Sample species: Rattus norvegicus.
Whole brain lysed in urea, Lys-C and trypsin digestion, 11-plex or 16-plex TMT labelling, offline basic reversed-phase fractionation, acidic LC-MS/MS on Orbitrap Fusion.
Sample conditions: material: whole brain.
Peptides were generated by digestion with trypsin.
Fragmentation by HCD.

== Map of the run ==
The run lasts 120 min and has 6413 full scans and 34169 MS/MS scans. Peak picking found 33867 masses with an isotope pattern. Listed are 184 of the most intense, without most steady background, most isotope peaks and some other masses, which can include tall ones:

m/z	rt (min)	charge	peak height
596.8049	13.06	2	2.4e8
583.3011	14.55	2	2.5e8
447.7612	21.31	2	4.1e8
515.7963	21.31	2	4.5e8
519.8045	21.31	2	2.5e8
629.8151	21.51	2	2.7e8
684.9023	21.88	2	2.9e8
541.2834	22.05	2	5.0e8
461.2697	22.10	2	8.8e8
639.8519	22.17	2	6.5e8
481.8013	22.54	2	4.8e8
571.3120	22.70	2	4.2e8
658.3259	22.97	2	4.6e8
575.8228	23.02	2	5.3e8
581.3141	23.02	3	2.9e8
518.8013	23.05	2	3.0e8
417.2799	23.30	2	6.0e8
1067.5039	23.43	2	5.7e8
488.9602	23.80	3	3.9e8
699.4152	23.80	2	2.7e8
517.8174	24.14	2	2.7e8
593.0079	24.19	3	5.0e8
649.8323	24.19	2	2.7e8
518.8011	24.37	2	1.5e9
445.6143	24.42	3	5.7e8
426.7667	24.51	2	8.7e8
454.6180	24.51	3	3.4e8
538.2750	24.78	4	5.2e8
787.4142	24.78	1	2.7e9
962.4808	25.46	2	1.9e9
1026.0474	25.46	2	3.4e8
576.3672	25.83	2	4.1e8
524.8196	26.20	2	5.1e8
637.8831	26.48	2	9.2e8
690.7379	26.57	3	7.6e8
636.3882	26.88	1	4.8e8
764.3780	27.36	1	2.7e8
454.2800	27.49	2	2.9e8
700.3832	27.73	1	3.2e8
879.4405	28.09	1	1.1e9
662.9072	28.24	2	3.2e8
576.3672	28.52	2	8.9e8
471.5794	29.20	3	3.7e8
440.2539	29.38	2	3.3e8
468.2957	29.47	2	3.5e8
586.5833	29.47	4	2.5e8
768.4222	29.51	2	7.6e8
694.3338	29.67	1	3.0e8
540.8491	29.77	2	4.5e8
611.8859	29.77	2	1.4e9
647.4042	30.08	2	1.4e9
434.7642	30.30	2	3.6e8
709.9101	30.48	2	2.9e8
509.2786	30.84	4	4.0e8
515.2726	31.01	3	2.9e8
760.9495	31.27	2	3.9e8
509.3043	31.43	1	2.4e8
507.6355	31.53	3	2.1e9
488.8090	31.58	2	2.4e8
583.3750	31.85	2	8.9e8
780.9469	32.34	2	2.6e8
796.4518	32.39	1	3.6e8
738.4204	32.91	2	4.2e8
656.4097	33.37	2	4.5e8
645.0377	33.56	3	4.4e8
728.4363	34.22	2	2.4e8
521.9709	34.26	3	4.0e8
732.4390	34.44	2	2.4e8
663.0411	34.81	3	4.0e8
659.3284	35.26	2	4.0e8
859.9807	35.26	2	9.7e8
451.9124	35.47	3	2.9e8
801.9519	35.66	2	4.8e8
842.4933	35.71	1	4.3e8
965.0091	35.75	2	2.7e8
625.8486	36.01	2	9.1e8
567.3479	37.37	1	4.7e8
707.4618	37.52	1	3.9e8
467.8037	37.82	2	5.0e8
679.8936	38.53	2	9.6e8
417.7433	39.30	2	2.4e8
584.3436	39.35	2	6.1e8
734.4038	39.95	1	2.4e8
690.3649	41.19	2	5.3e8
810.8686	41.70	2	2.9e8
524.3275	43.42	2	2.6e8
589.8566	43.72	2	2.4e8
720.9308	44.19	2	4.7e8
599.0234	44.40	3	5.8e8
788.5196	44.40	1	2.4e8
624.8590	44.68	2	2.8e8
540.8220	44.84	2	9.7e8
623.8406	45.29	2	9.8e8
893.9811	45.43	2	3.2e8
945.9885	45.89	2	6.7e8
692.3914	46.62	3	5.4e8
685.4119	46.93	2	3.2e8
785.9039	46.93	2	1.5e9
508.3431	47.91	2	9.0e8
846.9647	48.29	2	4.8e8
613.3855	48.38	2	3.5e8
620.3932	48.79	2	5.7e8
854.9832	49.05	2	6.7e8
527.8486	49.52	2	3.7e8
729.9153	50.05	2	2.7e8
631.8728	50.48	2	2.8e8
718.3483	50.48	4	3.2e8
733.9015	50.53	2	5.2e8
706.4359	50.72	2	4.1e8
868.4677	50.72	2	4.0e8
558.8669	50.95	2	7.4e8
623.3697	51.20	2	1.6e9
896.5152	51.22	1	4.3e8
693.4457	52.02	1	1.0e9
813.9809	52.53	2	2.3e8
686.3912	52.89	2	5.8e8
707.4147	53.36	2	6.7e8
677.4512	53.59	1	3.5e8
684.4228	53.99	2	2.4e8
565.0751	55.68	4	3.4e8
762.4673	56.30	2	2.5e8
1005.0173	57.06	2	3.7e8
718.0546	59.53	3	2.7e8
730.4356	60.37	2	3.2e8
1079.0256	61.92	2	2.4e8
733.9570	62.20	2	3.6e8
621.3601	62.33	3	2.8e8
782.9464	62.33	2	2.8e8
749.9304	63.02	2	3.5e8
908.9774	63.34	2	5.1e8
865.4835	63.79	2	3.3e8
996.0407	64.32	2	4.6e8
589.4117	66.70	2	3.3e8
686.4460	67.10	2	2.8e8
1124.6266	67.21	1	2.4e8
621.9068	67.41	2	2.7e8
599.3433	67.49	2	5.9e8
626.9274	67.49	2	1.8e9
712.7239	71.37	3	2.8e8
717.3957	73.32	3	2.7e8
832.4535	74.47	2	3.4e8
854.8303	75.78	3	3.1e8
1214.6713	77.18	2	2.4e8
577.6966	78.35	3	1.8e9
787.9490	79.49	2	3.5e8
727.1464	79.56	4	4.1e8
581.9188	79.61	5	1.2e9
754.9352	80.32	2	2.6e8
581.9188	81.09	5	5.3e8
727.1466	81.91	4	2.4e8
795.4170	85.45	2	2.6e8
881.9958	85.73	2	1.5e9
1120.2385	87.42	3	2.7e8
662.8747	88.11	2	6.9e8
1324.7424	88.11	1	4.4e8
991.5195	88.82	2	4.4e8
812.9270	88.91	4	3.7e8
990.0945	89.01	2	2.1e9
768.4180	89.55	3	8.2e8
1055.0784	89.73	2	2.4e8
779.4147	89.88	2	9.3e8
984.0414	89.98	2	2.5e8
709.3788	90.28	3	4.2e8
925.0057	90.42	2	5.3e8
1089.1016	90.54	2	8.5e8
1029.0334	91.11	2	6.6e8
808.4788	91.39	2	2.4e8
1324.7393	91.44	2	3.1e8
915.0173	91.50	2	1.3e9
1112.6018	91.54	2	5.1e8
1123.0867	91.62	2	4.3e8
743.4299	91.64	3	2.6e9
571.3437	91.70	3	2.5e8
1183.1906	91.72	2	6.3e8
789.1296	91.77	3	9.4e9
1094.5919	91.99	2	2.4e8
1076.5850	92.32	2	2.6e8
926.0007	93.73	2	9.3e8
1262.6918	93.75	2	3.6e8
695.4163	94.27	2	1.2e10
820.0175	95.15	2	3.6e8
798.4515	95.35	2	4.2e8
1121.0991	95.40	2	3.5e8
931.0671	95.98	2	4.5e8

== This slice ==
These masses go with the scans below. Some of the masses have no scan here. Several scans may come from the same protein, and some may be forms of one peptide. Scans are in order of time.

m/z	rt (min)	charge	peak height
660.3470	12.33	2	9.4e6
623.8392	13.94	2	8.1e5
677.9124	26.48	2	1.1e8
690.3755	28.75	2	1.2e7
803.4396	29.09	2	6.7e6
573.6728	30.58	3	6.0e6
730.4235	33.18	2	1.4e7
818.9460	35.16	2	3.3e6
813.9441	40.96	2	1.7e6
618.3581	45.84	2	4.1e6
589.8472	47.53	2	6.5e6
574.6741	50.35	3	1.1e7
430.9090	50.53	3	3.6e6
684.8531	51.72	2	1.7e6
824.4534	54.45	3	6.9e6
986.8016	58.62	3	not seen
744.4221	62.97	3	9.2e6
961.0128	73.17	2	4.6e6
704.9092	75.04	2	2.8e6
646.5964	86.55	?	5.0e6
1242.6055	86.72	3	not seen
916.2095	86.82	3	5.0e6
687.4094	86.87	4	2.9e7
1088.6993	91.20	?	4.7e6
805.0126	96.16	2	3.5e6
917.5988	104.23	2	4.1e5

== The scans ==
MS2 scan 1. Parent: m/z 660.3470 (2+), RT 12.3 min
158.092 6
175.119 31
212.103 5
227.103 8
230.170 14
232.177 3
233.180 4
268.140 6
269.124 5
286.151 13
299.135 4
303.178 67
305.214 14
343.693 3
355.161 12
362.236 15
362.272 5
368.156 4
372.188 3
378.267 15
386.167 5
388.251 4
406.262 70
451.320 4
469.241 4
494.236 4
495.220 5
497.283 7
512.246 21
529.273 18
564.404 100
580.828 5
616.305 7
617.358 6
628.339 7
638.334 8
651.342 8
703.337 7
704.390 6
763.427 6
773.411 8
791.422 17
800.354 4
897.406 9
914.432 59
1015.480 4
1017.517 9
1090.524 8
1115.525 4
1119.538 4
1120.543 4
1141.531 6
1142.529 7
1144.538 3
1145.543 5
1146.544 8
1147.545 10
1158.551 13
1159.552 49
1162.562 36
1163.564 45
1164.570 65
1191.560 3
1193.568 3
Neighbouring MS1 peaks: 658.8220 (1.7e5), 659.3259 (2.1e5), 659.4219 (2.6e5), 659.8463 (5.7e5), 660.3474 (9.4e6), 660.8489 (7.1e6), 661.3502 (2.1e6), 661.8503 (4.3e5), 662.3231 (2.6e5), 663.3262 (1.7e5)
Top candidate: (tmtpro)-TPNSSPEQR (prob. 99%)
Source protein: Protein phosphatase 6, regulatory subunit 3 (Ppp6r3, A0ABK0LZ23)
Interpreted peaks:
y1-NH3: 158.09
y1: 175.12
int(PN): 212.10
int(PE): 227.10
y2-NH3: 286.15
int(PNS): 299.14
y2: 303.18
whole tag: 305.21
int(PEQ): 355.16
a1: 378.27
int(PNSS): 386.17
b1: 406.26
y4-NH3: 512.25
y4: 529.27
y5: 616.31
b3: 617.36
precursor-H2O++: 651.34
y6: 703.34
b4: 704.39
a5: 763.43
b5-H2O: 773.41
b5: 791.42
y7-NH3: 800.35
y8-NH3: 897.41
y8: 914.43
b7: 1017.52

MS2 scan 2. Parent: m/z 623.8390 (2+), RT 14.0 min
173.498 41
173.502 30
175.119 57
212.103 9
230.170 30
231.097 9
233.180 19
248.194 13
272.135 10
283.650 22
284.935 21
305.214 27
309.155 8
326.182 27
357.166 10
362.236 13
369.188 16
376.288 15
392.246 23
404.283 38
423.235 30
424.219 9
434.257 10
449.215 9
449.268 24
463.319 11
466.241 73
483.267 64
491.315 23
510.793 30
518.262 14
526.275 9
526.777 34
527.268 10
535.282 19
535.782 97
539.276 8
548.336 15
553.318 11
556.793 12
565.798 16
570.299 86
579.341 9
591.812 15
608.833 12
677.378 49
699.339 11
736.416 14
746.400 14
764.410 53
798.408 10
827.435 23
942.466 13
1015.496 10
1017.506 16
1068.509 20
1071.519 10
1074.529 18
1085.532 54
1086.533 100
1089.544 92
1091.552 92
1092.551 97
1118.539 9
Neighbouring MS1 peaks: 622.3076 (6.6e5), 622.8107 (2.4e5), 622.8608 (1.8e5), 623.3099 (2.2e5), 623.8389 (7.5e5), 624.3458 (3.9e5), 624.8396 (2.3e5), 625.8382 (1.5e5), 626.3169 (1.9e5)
Top candidate: (tmtpro)-GSVESPPNR (prob. 99%)
Source protein: Selenocysteine lyase (Scly, Q68FT9)
Interpreted peaks:
y1: 175.12
y2-NH3: 272.14
whole tag: 305.21
int(PPN): 309.16
b1: 362.24
y3-NH3: 369.19
b2: 449.27
y4-NH3: 466.24
y4: 483.27
b3: 548.34
y5: 570.30
b4: 677.38
y6: 699.34
a5: 736.42
b5-H2O: 746.40
b5: 764.41
y7: 798.41

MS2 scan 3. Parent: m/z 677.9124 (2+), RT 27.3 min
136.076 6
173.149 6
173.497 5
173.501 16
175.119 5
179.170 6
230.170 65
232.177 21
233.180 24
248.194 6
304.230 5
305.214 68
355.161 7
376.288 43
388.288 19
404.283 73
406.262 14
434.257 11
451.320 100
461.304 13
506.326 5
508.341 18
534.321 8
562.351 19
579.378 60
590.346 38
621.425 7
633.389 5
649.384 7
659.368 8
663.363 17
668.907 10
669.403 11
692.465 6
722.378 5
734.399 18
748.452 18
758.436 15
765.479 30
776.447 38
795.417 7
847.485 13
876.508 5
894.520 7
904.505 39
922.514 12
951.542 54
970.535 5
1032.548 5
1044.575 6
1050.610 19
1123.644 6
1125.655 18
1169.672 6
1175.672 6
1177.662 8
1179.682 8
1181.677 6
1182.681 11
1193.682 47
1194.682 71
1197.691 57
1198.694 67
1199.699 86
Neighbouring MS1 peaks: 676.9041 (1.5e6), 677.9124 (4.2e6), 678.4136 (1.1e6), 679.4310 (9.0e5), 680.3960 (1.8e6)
Top candidate: (tmtpro)-TQEALGK(tmtpro) (prob. 99%)
Source protein: TRAF3-interacting protein 1 (Traf3ip1, Q5XIN3)
Interpreted peaks:
whole tag: 305.21
b1: 406.26
y1: 451.32
a2: 506.33
y2: 508.34
b2: 534.32
y3: 621.43
b3: 663.36
precursor-H2O++: 668.91
precursor-NH3++: 669.40
y4: 692.47
b4: 734.40
b5: 847.49
a6: 876.51
b6: 904.51

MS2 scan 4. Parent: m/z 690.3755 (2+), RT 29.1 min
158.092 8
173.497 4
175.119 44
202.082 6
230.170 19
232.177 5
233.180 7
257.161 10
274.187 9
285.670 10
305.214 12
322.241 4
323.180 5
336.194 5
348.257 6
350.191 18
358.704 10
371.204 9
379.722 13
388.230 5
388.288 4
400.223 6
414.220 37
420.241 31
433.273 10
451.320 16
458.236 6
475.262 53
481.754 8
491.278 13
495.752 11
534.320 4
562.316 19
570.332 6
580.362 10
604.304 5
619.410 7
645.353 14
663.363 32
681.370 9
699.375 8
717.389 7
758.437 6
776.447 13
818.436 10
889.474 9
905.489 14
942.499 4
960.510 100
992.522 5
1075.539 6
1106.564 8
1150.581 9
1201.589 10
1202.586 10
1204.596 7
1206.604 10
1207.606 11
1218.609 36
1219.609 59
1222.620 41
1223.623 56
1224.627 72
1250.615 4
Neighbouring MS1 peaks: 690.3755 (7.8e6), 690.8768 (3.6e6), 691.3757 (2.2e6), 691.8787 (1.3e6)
Top candidate: (tmtpro)-DAATLESNVR (prob. 99%)
Source protein: FAD-dependent oxidoreductase domain-containing protein 1 (Foxred1, A6JYJ8)
Interpreted peaks:
y1-NH3: 158.09
y1: 175.12
int(SN): 202.08
y2-NH3: 257.16
y2: 274.19
whole tag: 305.21
y6-H2O++: 350.19
y3-NH3: 371.20
y3: 388.23
b1: 420.24
y4-NH3: 458.24
y4: 475.26
b2: 491.28
a3: 534.32
b3: 562.32
y5: 604.30
b4-H2O: 645.35
b4: 663.36
precursor-H2O++: 681.37
y6-H2O: 699.38
y6: 717.39
b5-H2O: 758.44
b5: 776.45
y7: 818.44
y8: 889.47
b6: 905.49
y9-H2O: 942.50
y9: 960.51
b7: 992.52
b8: 1106.56

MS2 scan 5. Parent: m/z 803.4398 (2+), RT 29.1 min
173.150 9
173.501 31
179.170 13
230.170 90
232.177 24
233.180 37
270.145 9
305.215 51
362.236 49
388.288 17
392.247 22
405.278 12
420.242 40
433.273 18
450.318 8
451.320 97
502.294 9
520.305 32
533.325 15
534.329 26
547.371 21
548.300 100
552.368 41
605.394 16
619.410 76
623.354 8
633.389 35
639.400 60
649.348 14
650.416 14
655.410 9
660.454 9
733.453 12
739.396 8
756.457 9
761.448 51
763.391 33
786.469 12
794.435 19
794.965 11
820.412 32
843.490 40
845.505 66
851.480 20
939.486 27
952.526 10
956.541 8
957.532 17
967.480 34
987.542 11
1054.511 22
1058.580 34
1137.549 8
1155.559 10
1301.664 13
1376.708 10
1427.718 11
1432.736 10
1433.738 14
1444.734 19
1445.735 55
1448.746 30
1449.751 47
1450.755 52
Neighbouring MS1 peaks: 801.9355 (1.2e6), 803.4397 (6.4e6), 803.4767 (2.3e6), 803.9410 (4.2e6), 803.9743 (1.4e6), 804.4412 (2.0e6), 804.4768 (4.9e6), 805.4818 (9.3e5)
Top candidate: (tmtpro)-GADTNGFSTK(tmtpro) (prob. 99%)
Source protein: UPF0729 protein C18orf32 homolog (B1WC88)
Interpreted peaks:
whole tag: 305.22
b1: 362.24
a2: 405.28
b2: 433.27
y1: 451.32
a3: 520.31
b3: 548.30
y2: 552.37
y3: 639.40
b4: 649.35
b5: 763.39
y4: 786.47
precursor-H2O++: 794.44
b6: 820.41
y5: 843.49
a7: 939.49
y6: 957.53
b7: 967.48
b8: 1054.51
y7: 1058.58
b9-H2O: 1137.55
b9: 1155.56

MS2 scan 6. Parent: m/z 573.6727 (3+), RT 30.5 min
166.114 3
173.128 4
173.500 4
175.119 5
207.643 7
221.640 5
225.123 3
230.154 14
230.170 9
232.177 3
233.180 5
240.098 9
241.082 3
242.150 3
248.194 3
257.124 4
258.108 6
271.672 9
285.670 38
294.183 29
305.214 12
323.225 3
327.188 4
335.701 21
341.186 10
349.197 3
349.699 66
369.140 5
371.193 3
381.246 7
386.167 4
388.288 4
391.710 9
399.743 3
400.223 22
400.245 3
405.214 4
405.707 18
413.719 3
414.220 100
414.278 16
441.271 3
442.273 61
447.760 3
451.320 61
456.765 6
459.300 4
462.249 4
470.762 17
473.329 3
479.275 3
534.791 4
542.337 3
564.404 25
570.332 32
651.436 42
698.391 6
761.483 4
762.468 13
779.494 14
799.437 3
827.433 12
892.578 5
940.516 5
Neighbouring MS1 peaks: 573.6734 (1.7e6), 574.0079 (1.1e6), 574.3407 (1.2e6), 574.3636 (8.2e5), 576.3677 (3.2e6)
Top candidate: (tmtpro)-HQQELQSLK(tmtpro) (prob. 99%)
Source protein: RB1-inducible coiled-coil protein 1 (Rb1cc1, D3ZHK4)
Interpreted peaks:
b1++: 221.64
int(QE-H2O): 240.10
int(LQ): 242.15
int(QQ): 257.12
int(QE): 258.11
b2++: 285.67
whole tag: 305.21
b3-NH3++: 341.19
b3++: 349.70
int(QEL): 371.19
y4-H2O++: 381.25
int(QQE): 386.17
b4-H2O++: 405.21
b4-NH3++: 405.71
b4++: 414.22
a1: 414.28
b1: 442.27
y1: 451.32
b5-NH3++: 462.25
b5++: 470.76
b6++: 534.79
a2: 542.34
y2: 564.40
b2: 570.33
y3: 651.44
b3: 698.39
y4-H2O: 761.48
y4-NH3: 762.47
y4: 779.49
a4: 799.44
b4: 827.43
y5: 892.58
b5: 940.52

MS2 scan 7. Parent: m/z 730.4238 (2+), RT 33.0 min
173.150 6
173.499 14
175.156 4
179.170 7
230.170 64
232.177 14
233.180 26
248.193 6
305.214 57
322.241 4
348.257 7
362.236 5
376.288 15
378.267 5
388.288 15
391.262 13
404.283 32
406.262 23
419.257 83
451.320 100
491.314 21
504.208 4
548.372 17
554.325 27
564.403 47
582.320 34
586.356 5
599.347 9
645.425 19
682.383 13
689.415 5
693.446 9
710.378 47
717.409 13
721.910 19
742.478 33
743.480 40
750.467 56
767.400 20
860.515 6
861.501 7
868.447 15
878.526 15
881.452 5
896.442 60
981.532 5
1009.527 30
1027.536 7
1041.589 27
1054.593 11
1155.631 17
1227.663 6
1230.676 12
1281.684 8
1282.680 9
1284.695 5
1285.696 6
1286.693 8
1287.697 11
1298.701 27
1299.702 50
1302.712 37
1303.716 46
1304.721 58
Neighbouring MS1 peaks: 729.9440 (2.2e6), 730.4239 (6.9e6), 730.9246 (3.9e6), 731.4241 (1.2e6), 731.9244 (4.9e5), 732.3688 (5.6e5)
Top candidate: (tmtpro)-NYQGELK(tmtpro) (prob. 99%)
Source protein: Elongation factor G, mitochondrial (Gfm1, Q07803)
Interpreted peaks:
whole tag: 305.21
a1: 391.26
b1: 419.26
y1: 451.32
a2: 554.33
y2: 564.40
b2: 582.32
a3: 682.38
y3: 693.45
b3: 710.38
precursor-NH3++: 721.91
y4: 750.47
b4: 767.40
y5-H2O: 860.52
y5-NH3: 861.50
a5: 868.45
y5: 878.53
b5: 896.44
a6: 981.53
b6: 1009.53
y6: 1041.59

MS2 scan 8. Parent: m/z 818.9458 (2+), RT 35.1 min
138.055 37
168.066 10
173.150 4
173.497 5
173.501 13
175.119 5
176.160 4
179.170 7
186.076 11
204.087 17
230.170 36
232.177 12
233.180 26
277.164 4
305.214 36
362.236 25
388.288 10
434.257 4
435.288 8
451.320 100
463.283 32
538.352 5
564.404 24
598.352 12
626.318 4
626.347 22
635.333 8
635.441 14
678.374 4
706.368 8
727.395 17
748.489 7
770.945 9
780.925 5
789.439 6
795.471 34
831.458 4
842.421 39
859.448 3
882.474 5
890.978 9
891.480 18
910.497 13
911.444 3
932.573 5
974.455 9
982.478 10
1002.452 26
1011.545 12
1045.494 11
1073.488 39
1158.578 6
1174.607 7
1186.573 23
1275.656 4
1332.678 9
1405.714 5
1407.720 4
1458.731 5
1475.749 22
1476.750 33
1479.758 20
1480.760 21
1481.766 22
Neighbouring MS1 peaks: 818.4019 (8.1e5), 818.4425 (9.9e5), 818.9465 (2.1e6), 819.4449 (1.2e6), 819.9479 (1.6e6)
Top candidate: (tmtpro)-GTYTDC(cam)AIK(tmtpro) (prob. 99%)
Source protein: Collagen alpha-1(VI) chain (Col6a1, D3ZUL3)
Interpreted peaks:
whole tag: 305.21
b1: 362.24
a2: 435.29
y1: 451.32
b2: 463.28
y2: 564.40
a3: 598.35
b3: 626.35
y3: 635.44
b4: 727.40
y4: 795.47
b5: 842.42
y5: 910.50
a6: 974.46
b6: 1002.45
y6: 1011.55
a7: 1045.49
b7: 1073.49
a8: 1158.58
y7: 1174.61
b8: 1186.57
y8: 1275.66

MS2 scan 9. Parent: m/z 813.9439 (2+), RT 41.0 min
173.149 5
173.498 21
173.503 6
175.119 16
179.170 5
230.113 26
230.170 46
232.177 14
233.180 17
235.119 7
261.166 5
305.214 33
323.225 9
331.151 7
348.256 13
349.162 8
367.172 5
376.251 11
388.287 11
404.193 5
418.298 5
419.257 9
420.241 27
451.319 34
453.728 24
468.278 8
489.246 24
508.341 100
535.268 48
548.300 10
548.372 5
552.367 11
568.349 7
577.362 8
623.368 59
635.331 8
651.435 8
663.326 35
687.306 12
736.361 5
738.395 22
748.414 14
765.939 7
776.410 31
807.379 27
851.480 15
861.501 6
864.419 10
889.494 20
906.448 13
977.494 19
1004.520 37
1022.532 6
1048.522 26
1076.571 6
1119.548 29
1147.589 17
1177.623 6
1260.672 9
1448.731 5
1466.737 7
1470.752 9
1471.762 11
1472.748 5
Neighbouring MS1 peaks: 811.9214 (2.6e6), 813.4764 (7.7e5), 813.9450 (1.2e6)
Top candidate: (tmtpro)-DDQLLDDGK(tmtpro) (prob. 99%)
Source protein: Elongin-B (Elob, P62870)
Interpreted peaks:
whole tag: 305.21
b1: 420.24
y1: 451.32
y2: 508.34
b2: 535.27
y3: 623.37
a3: 635.33
b3: 663.33
y4: 738.40
a4: 748.41
b4: 776.41
y5: 851.48
a5: 861.50
b5: 889.49
b6: 1004.52
b7: 1119.55
Probable co-eluting peptide: (tmtpro)-AC(cam)AEQIVTK(tmtpro) (2+, m/z 814.47): y2 552.37, y3 651.44, b4 736.36, b5 864.42, b7 1076.57, b8 1177.62

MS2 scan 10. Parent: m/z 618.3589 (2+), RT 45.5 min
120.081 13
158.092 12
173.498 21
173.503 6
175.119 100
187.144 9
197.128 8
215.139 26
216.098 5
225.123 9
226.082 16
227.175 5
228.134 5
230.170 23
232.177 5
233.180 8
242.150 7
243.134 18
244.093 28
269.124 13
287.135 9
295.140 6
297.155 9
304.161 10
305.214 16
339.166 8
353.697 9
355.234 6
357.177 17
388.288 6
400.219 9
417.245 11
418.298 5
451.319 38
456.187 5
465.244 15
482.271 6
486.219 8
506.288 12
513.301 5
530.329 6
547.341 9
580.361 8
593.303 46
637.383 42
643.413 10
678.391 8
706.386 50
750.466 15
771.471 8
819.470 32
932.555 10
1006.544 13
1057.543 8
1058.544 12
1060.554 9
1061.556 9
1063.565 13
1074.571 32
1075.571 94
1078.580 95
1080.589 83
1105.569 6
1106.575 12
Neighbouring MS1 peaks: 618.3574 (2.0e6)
Top candidate: (tmtpro)-C(cam)QLLLER (prob. 99%)
Source protein: Exportin 7 (Xpo7, F1LQM9)
Interpreted peaks:
y1-NH3: 158.09
y1: 175.12
y2-NH3: 287.14
y2: 304.16
whole tag: 305.21
int(QLL): 355.23
y3-NH3: 400.22
y3: 417.25
b1: 465.24
y4-NH3: 513.30
y4: 530.33
b2: 593.30
y5: 643.41
a3: 678.39
b3: 706.39
y6: 771.47
b4: 819.47
b5: 932.56

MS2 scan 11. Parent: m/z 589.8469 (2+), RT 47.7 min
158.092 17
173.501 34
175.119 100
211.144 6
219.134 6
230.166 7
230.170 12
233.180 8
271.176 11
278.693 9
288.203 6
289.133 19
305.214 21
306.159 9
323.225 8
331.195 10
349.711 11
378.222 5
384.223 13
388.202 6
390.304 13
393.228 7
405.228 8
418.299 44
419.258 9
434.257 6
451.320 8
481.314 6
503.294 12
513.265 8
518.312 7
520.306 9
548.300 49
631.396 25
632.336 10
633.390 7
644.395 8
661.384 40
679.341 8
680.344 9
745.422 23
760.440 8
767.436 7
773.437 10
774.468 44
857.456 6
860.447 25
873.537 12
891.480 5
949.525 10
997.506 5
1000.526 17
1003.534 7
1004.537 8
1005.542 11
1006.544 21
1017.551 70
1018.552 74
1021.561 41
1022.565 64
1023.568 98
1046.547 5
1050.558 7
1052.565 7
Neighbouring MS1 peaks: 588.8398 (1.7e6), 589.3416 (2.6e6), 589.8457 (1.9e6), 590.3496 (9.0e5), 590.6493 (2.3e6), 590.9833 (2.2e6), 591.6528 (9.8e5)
Top candidate: (tmtpro)-ENILVMR (prob. 90%)
Source protein: Pre-mRNA-splicing regulator WTAP (Wtap, A0A8I5XW36)
Interpreted peaks:
y1-NH3: 158.09
y1: 175.12
y2-NH3: 289.13
whole tag: 305.21
y2: 306.16
y3-NH3: 388.20
y3: 405.23
b1: 434.26
y4: 518.31
a2: 520.31
b2: 548.30
y5: 631.40
a3: 633.39
b3: 661.38
b4: 774.47
b5: 873.54
Probable co-eluting peptide: (tmtpro)-IPEEHDLESQIR (3+, m/z 590.65): y2 288.20, y4 503.29, y5 632.34, b3 644.40, y6 745.42, b4 773.44, y7 860.45, y8 997.51

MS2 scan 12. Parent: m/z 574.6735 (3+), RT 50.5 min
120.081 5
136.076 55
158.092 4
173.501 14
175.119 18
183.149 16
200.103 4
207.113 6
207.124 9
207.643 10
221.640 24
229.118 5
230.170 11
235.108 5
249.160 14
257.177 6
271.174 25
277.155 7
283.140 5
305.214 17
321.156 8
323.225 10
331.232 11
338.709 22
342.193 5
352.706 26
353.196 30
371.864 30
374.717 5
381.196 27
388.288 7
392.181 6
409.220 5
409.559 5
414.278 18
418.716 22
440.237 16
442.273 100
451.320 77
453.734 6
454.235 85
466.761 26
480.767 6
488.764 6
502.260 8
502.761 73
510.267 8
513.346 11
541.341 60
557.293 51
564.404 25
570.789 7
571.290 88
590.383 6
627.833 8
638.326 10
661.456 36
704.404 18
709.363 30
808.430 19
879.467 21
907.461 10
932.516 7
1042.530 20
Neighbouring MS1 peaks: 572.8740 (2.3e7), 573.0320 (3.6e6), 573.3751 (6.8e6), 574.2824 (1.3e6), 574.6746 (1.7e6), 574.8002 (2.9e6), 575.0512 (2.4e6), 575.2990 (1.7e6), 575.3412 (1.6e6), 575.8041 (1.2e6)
Top candidate: (tmtpro)-HVYLDEPIK(tmtpro) (prob. 99%)
Source protein: Sarcolemmal membrane-associated protein (Slmap, P0C219)
Interpreted peaks:
immonium Y: 136.08
b1++: 221.64
b2++: 271.17
whole tag: 305.21
y3++: 331.23
b3++: 352.71
int(YLD): 392.18
a1: 414.28
b1: 442.27
y1: 451.32
b5++: 466.76
a2: 513.35
b2: 541.34
y2: 564.40
y3: 661.46
b3: 704.40
b5: 932.52

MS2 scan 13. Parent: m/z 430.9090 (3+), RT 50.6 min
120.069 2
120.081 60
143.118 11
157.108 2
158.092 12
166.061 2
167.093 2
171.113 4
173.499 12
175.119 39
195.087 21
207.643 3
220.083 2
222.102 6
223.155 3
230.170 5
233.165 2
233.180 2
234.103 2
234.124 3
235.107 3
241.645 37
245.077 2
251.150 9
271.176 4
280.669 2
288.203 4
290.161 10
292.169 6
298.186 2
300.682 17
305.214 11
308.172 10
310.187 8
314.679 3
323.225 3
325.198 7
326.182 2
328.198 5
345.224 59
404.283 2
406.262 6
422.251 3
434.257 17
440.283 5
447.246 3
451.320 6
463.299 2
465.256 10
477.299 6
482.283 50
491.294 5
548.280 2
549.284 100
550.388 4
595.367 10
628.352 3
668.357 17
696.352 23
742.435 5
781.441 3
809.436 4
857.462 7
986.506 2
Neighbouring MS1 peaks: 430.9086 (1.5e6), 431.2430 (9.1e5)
Top candidate: (tmtpro)-EDFLHGLR (prob. 99%)
Source protein: Protein O-mannose kinase (Pomk, Q4V8A9)
Interpreted peaks:
immonium F: 120.08
int(GL-CO): 143.12
y1-H2O: 157.11
y1-NH3: 158.09
int(HG-CO): 167.09
int(GL): 171.11
y1: 175.12
int(HG): 195.09
int(LH-CO): 223.16
y4++: 241.65
int(LH): 251.15
y2-NH3: 271.18
y2: 288.20
y5++: 298.19
whole tag: 305.21
int(LHG): 308.17
y3-NH3: 328.20
y3: 345.22
a1: 406.26
b1: 434.26
y4-NH3: 465.26
y4: 482.28
b2: 549.28
y5: 595.37
a3: 668.36
b3: 696.35
y6: 742.44
a4: 781.44
b4: 809.44
y7: 857.46

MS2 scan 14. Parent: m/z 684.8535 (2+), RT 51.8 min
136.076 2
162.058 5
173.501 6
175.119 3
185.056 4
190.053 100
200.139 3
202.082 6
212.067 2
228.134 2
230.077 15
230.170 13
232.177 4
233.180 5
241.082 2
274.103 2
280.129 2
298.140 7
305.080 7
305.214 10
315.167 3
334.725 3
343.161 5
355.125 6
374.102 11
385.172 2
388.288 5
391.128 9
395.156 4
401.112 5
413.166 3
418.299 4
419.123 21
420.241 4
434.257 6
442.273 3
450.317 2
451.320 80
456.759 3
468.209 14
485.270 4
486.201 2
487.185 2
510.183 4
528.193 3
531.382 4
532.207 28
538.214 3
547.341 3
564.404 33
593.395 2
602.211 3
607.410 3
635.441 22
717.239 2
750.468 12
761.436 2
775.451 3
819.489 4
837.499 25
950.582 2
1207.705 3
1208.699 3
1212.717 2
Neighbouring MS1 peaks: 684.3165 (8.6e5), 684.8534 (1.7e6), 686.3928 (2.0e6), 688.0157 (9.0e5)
Top candidate: (ac)-M(ox)DNLSDALK(tmtpro) (prob. 99%)
Source protein: Rap1 GTPase-GDP dissociation stimulator 1 (Rap1gds1, A0A0G2K1D2)
Interpreted peaks:
a1: 162.06
b1: 190.05
int(NL-CO): 200.14
int(DN-CO): 202.08
int(NL): 228.13
int(DN): 230.08
b2-CH4SO: 241.08
int(SDA): 274.10
b2: 305.08
whole tag: 305.21
int(NLS): 315.17
int(DNL): 343.16
b3-CH4SO: 355.13
a3: 391.13
b3-H2O: 401.11
b3: 419.12
y1: 451.32
b4-CH4SO: 468.21
b4: 532.21
y2: 564.40
b5-NH3: 602.21
y3: 635.44
b6-NH3: 717.24
y4: 750.47
y5-H2O: 819.49
y5: 837.50
y6: 950.58

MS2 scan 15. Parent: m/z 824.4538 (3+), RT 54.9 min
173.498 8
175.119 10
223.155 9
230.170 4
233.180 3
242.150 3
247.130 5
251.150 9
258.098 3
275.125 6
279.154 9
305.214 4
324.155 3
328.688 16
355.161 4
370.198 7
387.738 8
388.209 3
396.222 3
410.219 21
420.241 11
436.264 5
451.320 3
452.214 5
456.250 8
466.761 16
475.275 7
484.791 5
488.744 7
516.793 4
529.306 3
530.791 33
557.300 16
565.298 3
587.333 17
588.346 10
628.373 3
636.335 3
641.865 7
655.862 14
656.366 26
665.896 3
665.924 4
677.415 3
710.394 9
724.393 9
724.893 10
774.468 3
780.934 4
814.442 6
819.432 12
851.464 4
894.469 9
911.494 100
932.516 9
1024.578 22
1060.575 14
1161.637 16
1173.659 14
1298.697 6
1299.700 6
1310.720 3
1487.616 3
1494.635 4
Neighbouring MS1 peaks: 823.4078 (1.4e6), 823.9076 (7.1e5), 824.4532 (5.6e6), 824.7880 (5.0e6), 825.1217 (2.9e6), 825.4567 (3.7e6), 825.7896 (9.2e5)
Top candidate: (tmtpro)-DHVYLQLHHLPPEQLATR (prob. 99%)
Source protein: Succinate dehydrogenase [ubiquinone] flavoprotein subunit, mitochondrial (Sdha, Q920L2)
Interpreted peaks:
y1: 175.12
int(LH-CO): 223.16
int(LQ): 242.15
int(HH-CO): 247.13
int(LH): 251.15
int(HH): 275.13
b2++: 279.15
whole tag: 305.21
int(PPE): 324.16
b3++: 328.69
int(PEQ): 355.16
int(LHH): 388.21
b4++: 410.22
b1: 420.24
int(PPEQ): 452.21
y8++: 456.25
b5++: 466.76
a2: 529.31
b6++: 530.79
b2: 557.30
int(PPEQL): 565.30
b7++: 587.33
y5: 588.35
a3: 628.37
int(PPEQLA): 636.34
b8++: 655.86
b3: 656.37
b9++: 724.39
b9++ 13C: 724.89
b10++: 780.93
y7: 814.44
b4: 819.43
y8-NH3: 894.47
y8: 911.49
b5: 932.52
y9: 1024.58
b6: 1060.58
y10: 1161.64
b7: 1173.66
y11: 1298.70
y11 13C: 1299.70
b8: 1310.72

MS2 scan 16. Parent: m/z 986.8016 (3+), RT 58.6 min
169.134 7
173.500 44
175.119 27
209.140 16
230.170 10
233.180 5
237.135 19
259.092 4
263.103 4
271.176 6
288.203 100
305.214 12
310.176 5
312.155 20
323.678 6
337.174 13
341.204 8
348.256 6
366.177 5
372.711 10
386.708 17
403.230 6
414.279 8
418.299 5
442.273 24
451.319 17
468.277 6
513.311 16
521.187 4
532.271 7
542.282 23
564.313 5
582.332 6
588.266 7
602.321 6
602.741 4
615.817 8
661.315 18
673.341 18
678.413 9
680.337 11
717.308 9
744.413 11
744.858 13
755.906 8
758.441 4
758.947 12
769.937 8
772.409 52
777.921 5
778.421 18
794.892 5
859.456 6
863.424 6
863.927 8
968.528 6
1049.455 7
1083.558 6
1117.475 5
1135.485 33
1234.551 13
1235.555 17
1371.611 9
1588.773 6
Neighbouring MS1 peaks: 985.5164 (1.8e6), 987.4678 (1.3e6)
Top candidate: (tmtpro)-HAC(cam)VPVDFEEVHVSSNADEEDIR (prob. 99%)
Source protein: Isocitrate dehydrogenase [NAD] subunit gamma 1, mitochondrial (Idh3g, P41565)
Interpreted peaks:
y1: 175.12
int(VH-CO): 209.14
int(VH): 237.14
int(EE): 259.09
int(DF): 263.10
y2-NH3: 271.18
y2: 288.20
whole tag: 305.21
int(PVD): 312.16
b3++: 337.17
int(EVH): 366.18
b4++: 386.71
y3: 403.23
a1: 414.28
b1: 442.27
b2: 513.31
int(DFEE): 521.19
y4: 532.27
b7++: 542.28
int(PVDFE): 588.27
b8++: 615.82
y5: 661.32
b3: 673.34
b9++: 680.34
int(PVDFEE): 717.31
a4: 744.41
b10++: 744.86
b4: 772.41
b6: 968.53
b7: 1083.56
y10-H2O: 1117.48
y10: 1135.49
y11: 1234.55
y11 13C: 1235.56
y12: 1371.61

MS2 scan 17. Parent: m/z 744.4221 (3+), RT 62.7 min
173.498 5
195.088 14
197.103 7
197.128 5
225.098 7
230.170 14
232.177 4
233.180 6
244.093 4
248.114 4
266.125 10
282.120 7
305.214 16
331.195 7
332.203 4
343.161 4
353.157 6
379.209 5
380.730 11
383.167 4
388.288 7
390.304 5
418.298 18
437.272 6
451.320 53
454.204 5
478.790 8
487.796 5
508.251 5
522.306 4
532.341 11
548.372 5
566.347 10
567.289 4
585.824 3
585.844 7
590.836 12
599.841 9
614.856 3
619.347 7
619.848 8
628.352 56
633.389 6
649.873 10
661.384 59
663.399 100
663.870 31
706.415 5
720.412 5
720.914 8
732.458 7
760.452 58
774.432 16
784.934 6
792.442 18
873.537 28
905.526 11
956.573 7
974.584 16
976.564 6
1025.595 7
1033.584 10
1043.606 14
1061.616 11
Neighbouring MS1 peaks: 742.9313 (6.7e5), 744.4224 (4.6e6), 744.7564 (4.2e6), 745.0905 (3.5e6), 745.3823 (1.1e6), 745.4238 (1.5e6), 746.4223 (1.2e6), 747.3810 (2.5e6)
Top candidate: (tmtpro)-LNEVITSHGAIEPDK(tmtpro) (prob. 99%)
Source protein: Glycylpeptide N-tetradecanoyltransferase (Nmt2, A0A8I5ZLL5)
Interpreted peaks:
int(HG): 195.09
int(SH-CO): 197.10
int(SH): 225.10
int(NE): 244.09
int(HGA): 266.13
int(SHG): 282.12
whole tag: 305.21
y3++: 332.20
int(NEV): 343.16
int(SHGA): 353.16
int(HGAI): 379.21
int(TSHG): 383.17
a1: 390.30
b1: 418.30
y1: 451.32
b2: 532.34
y2: 566.35
y8++: 585.82
b8-H2O++: 590.84
b8++: 599.84
b9-H2O++: 619.35
b9-H2O++ 13C: 619.85
b9++: 628.35
a3: 633.39
b3: 661.38
y3: 663.40
b10++: 663.87
b11++: 720.41
b11++ 13C: 720.91
a4: 732.46
b4: 760.45
y4-H2O: 774.43
b12++: 784.93
y4: 792.44
b5: 873.54
y5: 905.53
b6-H2O: 956.57
b6: 974.58
y6: 976.56
y7: 1033.58
b7-H2O: 1043.61
b7: 1061.62

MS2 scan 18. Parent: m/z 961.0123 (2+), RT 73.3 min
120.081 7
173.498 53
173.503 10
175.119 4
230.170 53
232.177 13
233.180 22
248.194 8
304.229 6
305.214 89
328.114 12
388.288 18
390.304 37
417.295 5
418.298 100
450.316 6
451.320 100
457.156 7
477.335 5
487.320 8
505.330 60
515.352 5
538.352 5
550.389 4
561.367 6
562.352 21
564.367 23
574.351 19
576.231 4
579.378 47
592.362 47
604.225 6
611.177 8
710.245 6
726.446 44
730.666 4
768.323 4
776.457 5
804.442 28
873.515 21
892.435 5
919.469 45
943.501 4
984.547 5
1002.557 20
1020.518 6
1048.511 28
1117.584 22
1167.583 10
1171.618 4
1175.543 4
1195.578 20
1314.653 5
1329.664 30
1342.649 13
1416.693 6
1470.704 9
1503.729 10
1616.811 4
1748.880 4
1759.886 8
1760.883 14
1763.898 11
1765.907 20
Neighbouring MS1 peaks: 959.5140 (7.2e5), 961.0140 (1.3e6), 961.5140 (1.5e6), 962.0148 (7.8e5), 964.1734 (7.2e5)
Top candidate: (tmtpro)-LSSPDDEFFQK(tmtpro) (prob. 99%)
Source protein: Syntaxin-4 (Stx4, Q08850)
Interpreted peaks:
immonium F: 120.08
whole tag: 305.21
int(PDD): 328.11
a1: 390.30
b1: 418.30
y1: 451.32
int(PDDE): 457.16
a2: 477.34
b2-H2O: 487.32
b2: 505.33
y2-H2O: 561.37
y2-NH3: 562.35
a3: 564.37
b3-H2O: 574.35
y2: 579.38
b3: 592.36
int(PDDEF): 604.23
y3: 726.45
b5: 804.44
y4: 873.52
b6: 919.47
y5-H2O: 984.55
y5: 1002.56
a7: 1020.52
b7: 1048.51
y6: 1117.58
a8: 1167.58
b8: 1195.58
a9: 1314.65
y8: 1329.66
b9: 1342.65
y9: 1416.69
b10: 1470.70
y10: 1503.73

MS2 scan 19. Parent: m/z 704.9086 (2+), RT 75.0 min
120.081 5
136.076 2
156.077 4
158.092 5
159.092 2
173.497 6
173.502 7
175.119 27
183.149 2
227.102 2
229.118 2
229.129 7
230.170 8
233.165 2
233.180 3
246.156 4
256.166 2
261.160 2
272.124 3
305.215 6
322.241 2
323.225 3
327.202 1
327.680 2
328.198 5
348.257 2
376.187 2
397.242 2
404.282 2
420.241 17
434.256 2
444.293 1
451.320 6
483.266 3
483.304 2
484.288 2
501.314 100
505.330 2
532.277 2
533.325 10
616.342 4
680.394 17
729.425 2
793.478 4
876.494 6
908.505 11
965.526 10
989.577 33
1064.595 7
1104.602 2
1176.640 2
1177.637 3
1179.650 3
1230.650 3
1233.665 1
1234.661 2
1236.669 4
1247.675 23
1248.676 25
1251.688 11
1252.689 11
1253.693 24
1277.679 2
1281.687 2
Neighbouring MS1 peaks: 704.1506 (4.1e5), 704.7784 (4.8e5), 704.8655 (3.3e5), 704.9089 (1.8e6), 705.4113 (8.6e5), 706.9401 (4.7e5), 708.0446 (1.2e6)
Top candidate: (tmtpro)-DIFIDGVVAR (prob. 99%)
Source protein: DIS3-like exonuclease 2 (Dis3l2, A0A0G2K6W6)
Interpreted peaks:
immonium F: 120.08
y1-NH3: 158.09
y1: 175.12
int(ID): 229.12
y2-NH3: 229.13
int(IF-CO): 233.17
y2: 246.16
int(GVV): 256.17
int(IF): 261.16
int(DGV): 272.12
whole tag: 305.22
int(GVVA): 327.20
y3-NH3: 328.20
int(FID): 376.19
b1: 420.24
y4: 444.29
y5-NH3: 484.29
y5: 501.31
a2: 505.33
b2: 533.33
y6: 616.34
b3: 680.39
y7: 729.43
b4: 793.48
y8: 876.49
b5: 908.51
b6: 965.53
y9: 989.58
b7: 1064.60

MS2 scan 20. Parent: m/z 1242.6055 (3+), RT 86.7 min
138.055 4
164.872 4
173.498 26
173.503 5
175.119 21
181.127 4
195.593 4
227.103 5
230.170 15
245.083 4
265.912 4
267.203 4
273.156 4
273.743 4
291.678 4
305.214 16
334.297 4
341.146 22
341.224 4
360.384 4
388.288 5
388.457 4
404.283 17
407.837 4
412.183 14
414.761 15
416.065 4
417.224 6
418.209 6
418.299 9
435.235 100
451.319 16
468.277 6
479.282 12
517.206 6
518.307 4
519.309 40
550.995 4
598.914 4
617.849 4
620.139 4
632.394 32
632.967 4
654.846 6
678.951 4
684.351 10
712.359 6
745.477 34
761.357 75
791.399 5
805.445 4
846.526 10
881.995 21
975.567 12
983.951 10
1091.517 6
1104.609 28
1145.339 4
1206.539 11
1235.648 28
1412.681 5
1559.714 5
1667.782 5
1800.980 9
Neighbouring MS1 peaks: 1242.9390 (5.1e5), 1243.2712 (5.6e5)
Top candidate: (tmtpro)-VDIITEEMPENALPSDEDDK(tmtpro)DPNDPYR (prob. 99%)
Source protein: AP-3 complex subunit delta-1 (Ap3d1, F7F0K5)
Interpreted peaks:
y1: 175.12
int(PE): 227.10
whole tag: 305.21
int(PEN): 341.15
b1: 404.28
int(PENA): 412.18
y3-H2O: 417.22
y3-NH3: 418.21
y3: 435.24
b2: 519.31
b3: 632.39
y8++: 654.85
y9++: 712.36
b4: 745.48
y6: 761.36
b5: 846.53
b6: 975.57
y14++: 983.95
b7: 1104.61
b8: 1235.65
y11: 1667.78

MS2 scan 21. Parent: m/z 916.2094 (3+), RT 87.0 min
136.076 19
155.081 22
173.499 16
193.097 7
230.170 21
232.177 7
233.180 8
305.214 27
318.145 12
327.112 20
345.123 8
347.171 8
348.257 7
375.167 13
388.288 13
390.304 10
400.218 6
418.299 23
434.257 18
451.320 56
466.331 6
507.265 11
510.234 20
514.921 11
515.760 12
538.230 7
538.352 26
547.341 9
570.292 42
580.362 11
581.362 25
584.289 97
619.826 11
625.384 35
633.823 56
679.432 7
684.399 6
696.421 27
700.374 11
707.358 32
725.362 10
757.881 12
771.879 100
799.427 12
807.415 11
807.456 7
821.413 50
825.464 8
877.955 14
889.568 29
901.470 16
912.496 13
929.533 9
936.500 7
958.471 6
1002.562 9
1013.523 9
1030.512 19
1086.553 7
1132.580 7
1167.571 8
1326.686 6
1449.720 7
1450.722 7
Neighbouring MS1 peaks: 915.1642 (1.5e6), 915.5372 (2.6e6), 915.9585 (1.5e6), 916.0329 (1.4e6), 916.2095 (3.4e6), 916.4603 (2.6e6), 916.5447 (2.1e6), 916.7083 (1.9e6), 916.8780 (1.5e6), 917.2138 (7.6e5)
Top candidate: (tmtpro)-ELHDVDLAEVK(tmtpro)PLVEK(tmtpro) (prob. 99%)
Source protein: Protein NDRG1 (Ndrg1, Q6JE36)
Interpreted peaks:
whole tag: 305.21
b4++: 400.22
b1: 434.26
y1: 451.32
b6++: 507.27
b2: 547.34
y2: 580.36
y3: 679.43
b3: 684.40
b4: 799.43
y5: 889.57
b11++: 929.53
b6: 1013.52
b9: 1326.69

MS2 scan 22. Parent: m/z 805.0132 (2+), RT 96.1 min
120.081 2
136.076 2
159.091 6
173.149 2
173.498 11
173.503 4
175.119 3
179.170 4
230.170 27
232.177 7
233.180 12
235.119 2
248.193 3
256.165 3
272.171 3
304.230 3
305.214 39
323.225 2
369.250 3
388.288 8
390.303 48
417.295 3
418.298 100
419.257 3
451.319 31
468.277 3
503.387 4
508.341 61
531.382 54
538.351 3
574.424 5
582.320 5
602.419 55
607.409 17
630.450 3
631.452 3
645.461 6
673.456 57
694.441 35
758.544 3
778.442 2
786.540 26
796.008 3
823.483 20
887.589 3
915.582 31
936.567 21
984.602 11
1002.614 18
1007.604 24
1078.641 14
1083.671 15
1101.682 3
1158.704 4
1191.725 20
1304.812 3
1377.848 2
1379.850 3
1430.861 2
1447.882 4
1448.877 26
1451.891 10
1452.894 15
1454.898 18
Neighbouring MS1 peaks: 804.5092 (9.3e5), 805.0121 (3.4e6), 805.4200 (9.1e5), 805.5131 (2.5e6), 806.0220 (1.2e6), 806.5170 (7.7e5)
Top candidate: (tmtpro)-ILAALESVGK(tmtpro) (prob. 99%)
Source protein: 1-phosphatidylinositol 4,5-bisphosphate phosphodiesterase beta-4 (Plcb4, Q9QW07)
Interpreted peaks:
int(LAA): 256.17
whole tag: 305.21
int(LAAL): 369.25
a1: 390.30
b1: 418.30
y1: 451.32
a2: 503.39
y2: 508.34
b2: 531.38
a3: 574.42
b3: 602.42
y3: 607.41
a4: 645.46
b4: 673.46
y4: 694.44
a5: 758.54
b5: 786.54
precursor-H2O++: 796.01
y5: 823.48
a6: 887.59
b6: 915.58
y6: 936.57
b7-H2O: 984.60
b7: 1002.61
y7: 1007.60
y8: 1078.64
b8-H2O: 1083.67
b8: 1101.68
b9: 1158.70
y9: 1191.73

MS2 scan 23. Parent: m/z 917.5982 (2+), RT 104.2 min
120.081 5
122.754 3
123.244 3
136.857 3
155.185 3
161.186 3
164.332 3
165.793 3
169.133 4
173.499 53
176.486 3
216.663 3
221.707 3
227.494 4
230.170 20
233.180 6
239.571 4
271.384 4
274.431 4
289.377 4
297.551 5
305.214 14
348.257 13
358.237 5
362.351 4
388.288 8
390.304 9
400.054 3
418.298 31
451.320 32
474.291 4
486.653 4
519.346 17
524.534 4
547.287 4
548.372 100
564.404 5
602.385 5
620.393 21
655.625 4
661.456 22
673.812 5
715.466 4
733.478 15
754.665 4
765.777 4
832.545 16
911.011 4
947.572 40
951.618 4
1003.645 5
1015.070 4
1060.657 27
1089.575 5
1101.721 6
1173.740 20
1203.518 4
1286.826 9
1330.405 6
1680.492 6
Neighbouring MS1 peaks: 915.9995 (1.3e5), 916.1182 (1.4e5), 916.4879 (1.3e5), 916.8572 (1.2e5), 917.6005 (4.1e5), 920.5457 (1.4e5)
Top candidate: (tmtpro)-LTTLVDLLLPK(tmtpro) (prob. 99%)
Source protein: Signal transducer and activator of transcription (Stat2, Q5XI26)
Interpreted peaks:
whole tag: 305.21
a1: 390.30
b1: 418.30
y1: 451.32
b2: 519.35
y2: 548.37
b3-H2O: 602.39
b3: 620.39
y3: 661.46
b4-H2O: 715.47
b4: 733.48
b5: 832.55
b6: 947.57
b7: 1060.66
y7: 1101.72
b8: 1173.74
b9: 1286.83

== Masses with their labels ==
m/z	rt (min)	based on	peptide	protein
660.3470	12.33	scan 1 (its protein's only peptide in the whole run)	(tmtpro)-TPNSSPEQR	Ppp6r3 (rests on one peptide)
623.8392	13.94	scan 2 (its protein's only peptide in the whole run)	(tmtpro)-GSVESPPNR	Scly (rests on one peptide)
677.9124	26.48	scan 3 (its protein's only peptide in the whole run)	(tmtpro)-TQEALGK(tmtpro)	Traf3ip1 (rests on one peptide)
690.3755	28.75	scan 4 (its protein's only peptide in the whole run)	(tmtpro)-DAATLESNVR	Foxred1 (rests on one peptide)
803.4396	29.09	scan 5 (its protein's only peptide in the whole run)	(tmtpro)-GADTNGFSTK(tmtpro)	UPF0729 protein C18orf32 homolog (B1WC88) (rests on one peptide)
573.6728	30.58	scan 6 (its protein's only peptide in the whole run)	(tmtpro)-HQQELQSLK(tmtpro)	Rb1cc1 (rests on one peptide)
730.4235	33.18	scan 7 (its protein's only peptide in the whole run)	(tmtpro)-NYQGELK(tmtpro)	Gfm1 (rests on one peptide)
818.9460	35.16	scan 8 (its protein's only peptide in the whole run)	(tmtpro)-GTYTDC(cam)AIK(tmtpro)	Col6a1 (rests on one peptide)
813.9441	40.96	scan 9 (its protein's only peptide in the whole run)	(tmtpro)-DDQLLDDGK(tmtpro)	Elob (rests on one peptide)
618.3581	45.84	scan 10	(tmtpro)-C(cam)QLLLER	Xpo7
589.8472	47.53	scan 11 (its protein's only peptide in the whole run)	(tmtpro)-ENILVMR	Wtap (rests on one peptide)
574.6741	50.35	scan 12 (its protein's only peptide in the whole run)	(tmtpro)-HVYLDEPIK(tmtpro)	Slmap (rests on one peptide)
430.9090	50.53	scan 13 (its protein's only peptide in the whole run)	(tmtpro)-EDFLHGLR	Pomk (rests on one peptide)
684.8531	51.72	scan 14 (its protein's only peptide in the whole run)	(ac)-M(ox)DNLSDALK(tmtpro)	Rap1gds1 (rests on one peptide)
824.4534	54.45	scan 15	(tmtpro)-DHVYLQLHHLPPEQLATR	Sdha
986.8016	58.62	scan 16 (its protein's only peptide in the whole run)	(tmtpro)-HAC(cam)VPVDFEEVHVSSNADEEDIR	Idh3g (rests on one peptide)
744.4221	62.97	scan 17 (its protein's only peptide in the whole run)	(tmtpro)-LNEVITSHGAIEPDK(tmtpro)	Nmt2 (rests on one peptide)
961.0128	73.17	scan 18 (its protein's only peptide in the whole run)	(tmtpro)-LSSPDDEFFQK(tmtpro)	Stx4 (rests on one peptide)
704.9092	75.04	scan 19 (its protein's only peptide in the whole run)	(tmtpro)-DIFIDGVVAR	Dis3l2 (rests on one peptide)
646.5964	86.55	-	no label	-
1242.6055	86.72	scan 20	(tmtpro)-VDIITEEMPENALPSDEDDK(tmtpro)DPNDPYR	Ap3d1
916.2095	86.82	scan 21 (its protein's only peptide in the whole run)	(tmtpro)-ELHDVDLAEVK(tmtpro)PLVEK(tmtpro)	Ndrg1 (rests on one peptide)
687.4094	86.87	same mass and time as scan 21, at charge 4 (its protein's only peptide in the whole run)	(tmtpro)-ELHDVDLAEVK(tmtpro)PLVEK(tmtpro)	Ndrg1 (rests on one peptide)
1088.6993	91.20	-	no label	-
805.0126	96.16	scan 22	(tmtpro)-ILAALESVGK(tmtpro)	Plcb4
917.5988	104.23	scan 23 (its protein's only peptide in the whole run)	(tmtpro)-LTTLVDLLLPK(tmtpro)	Stat2 (rests on one peptide)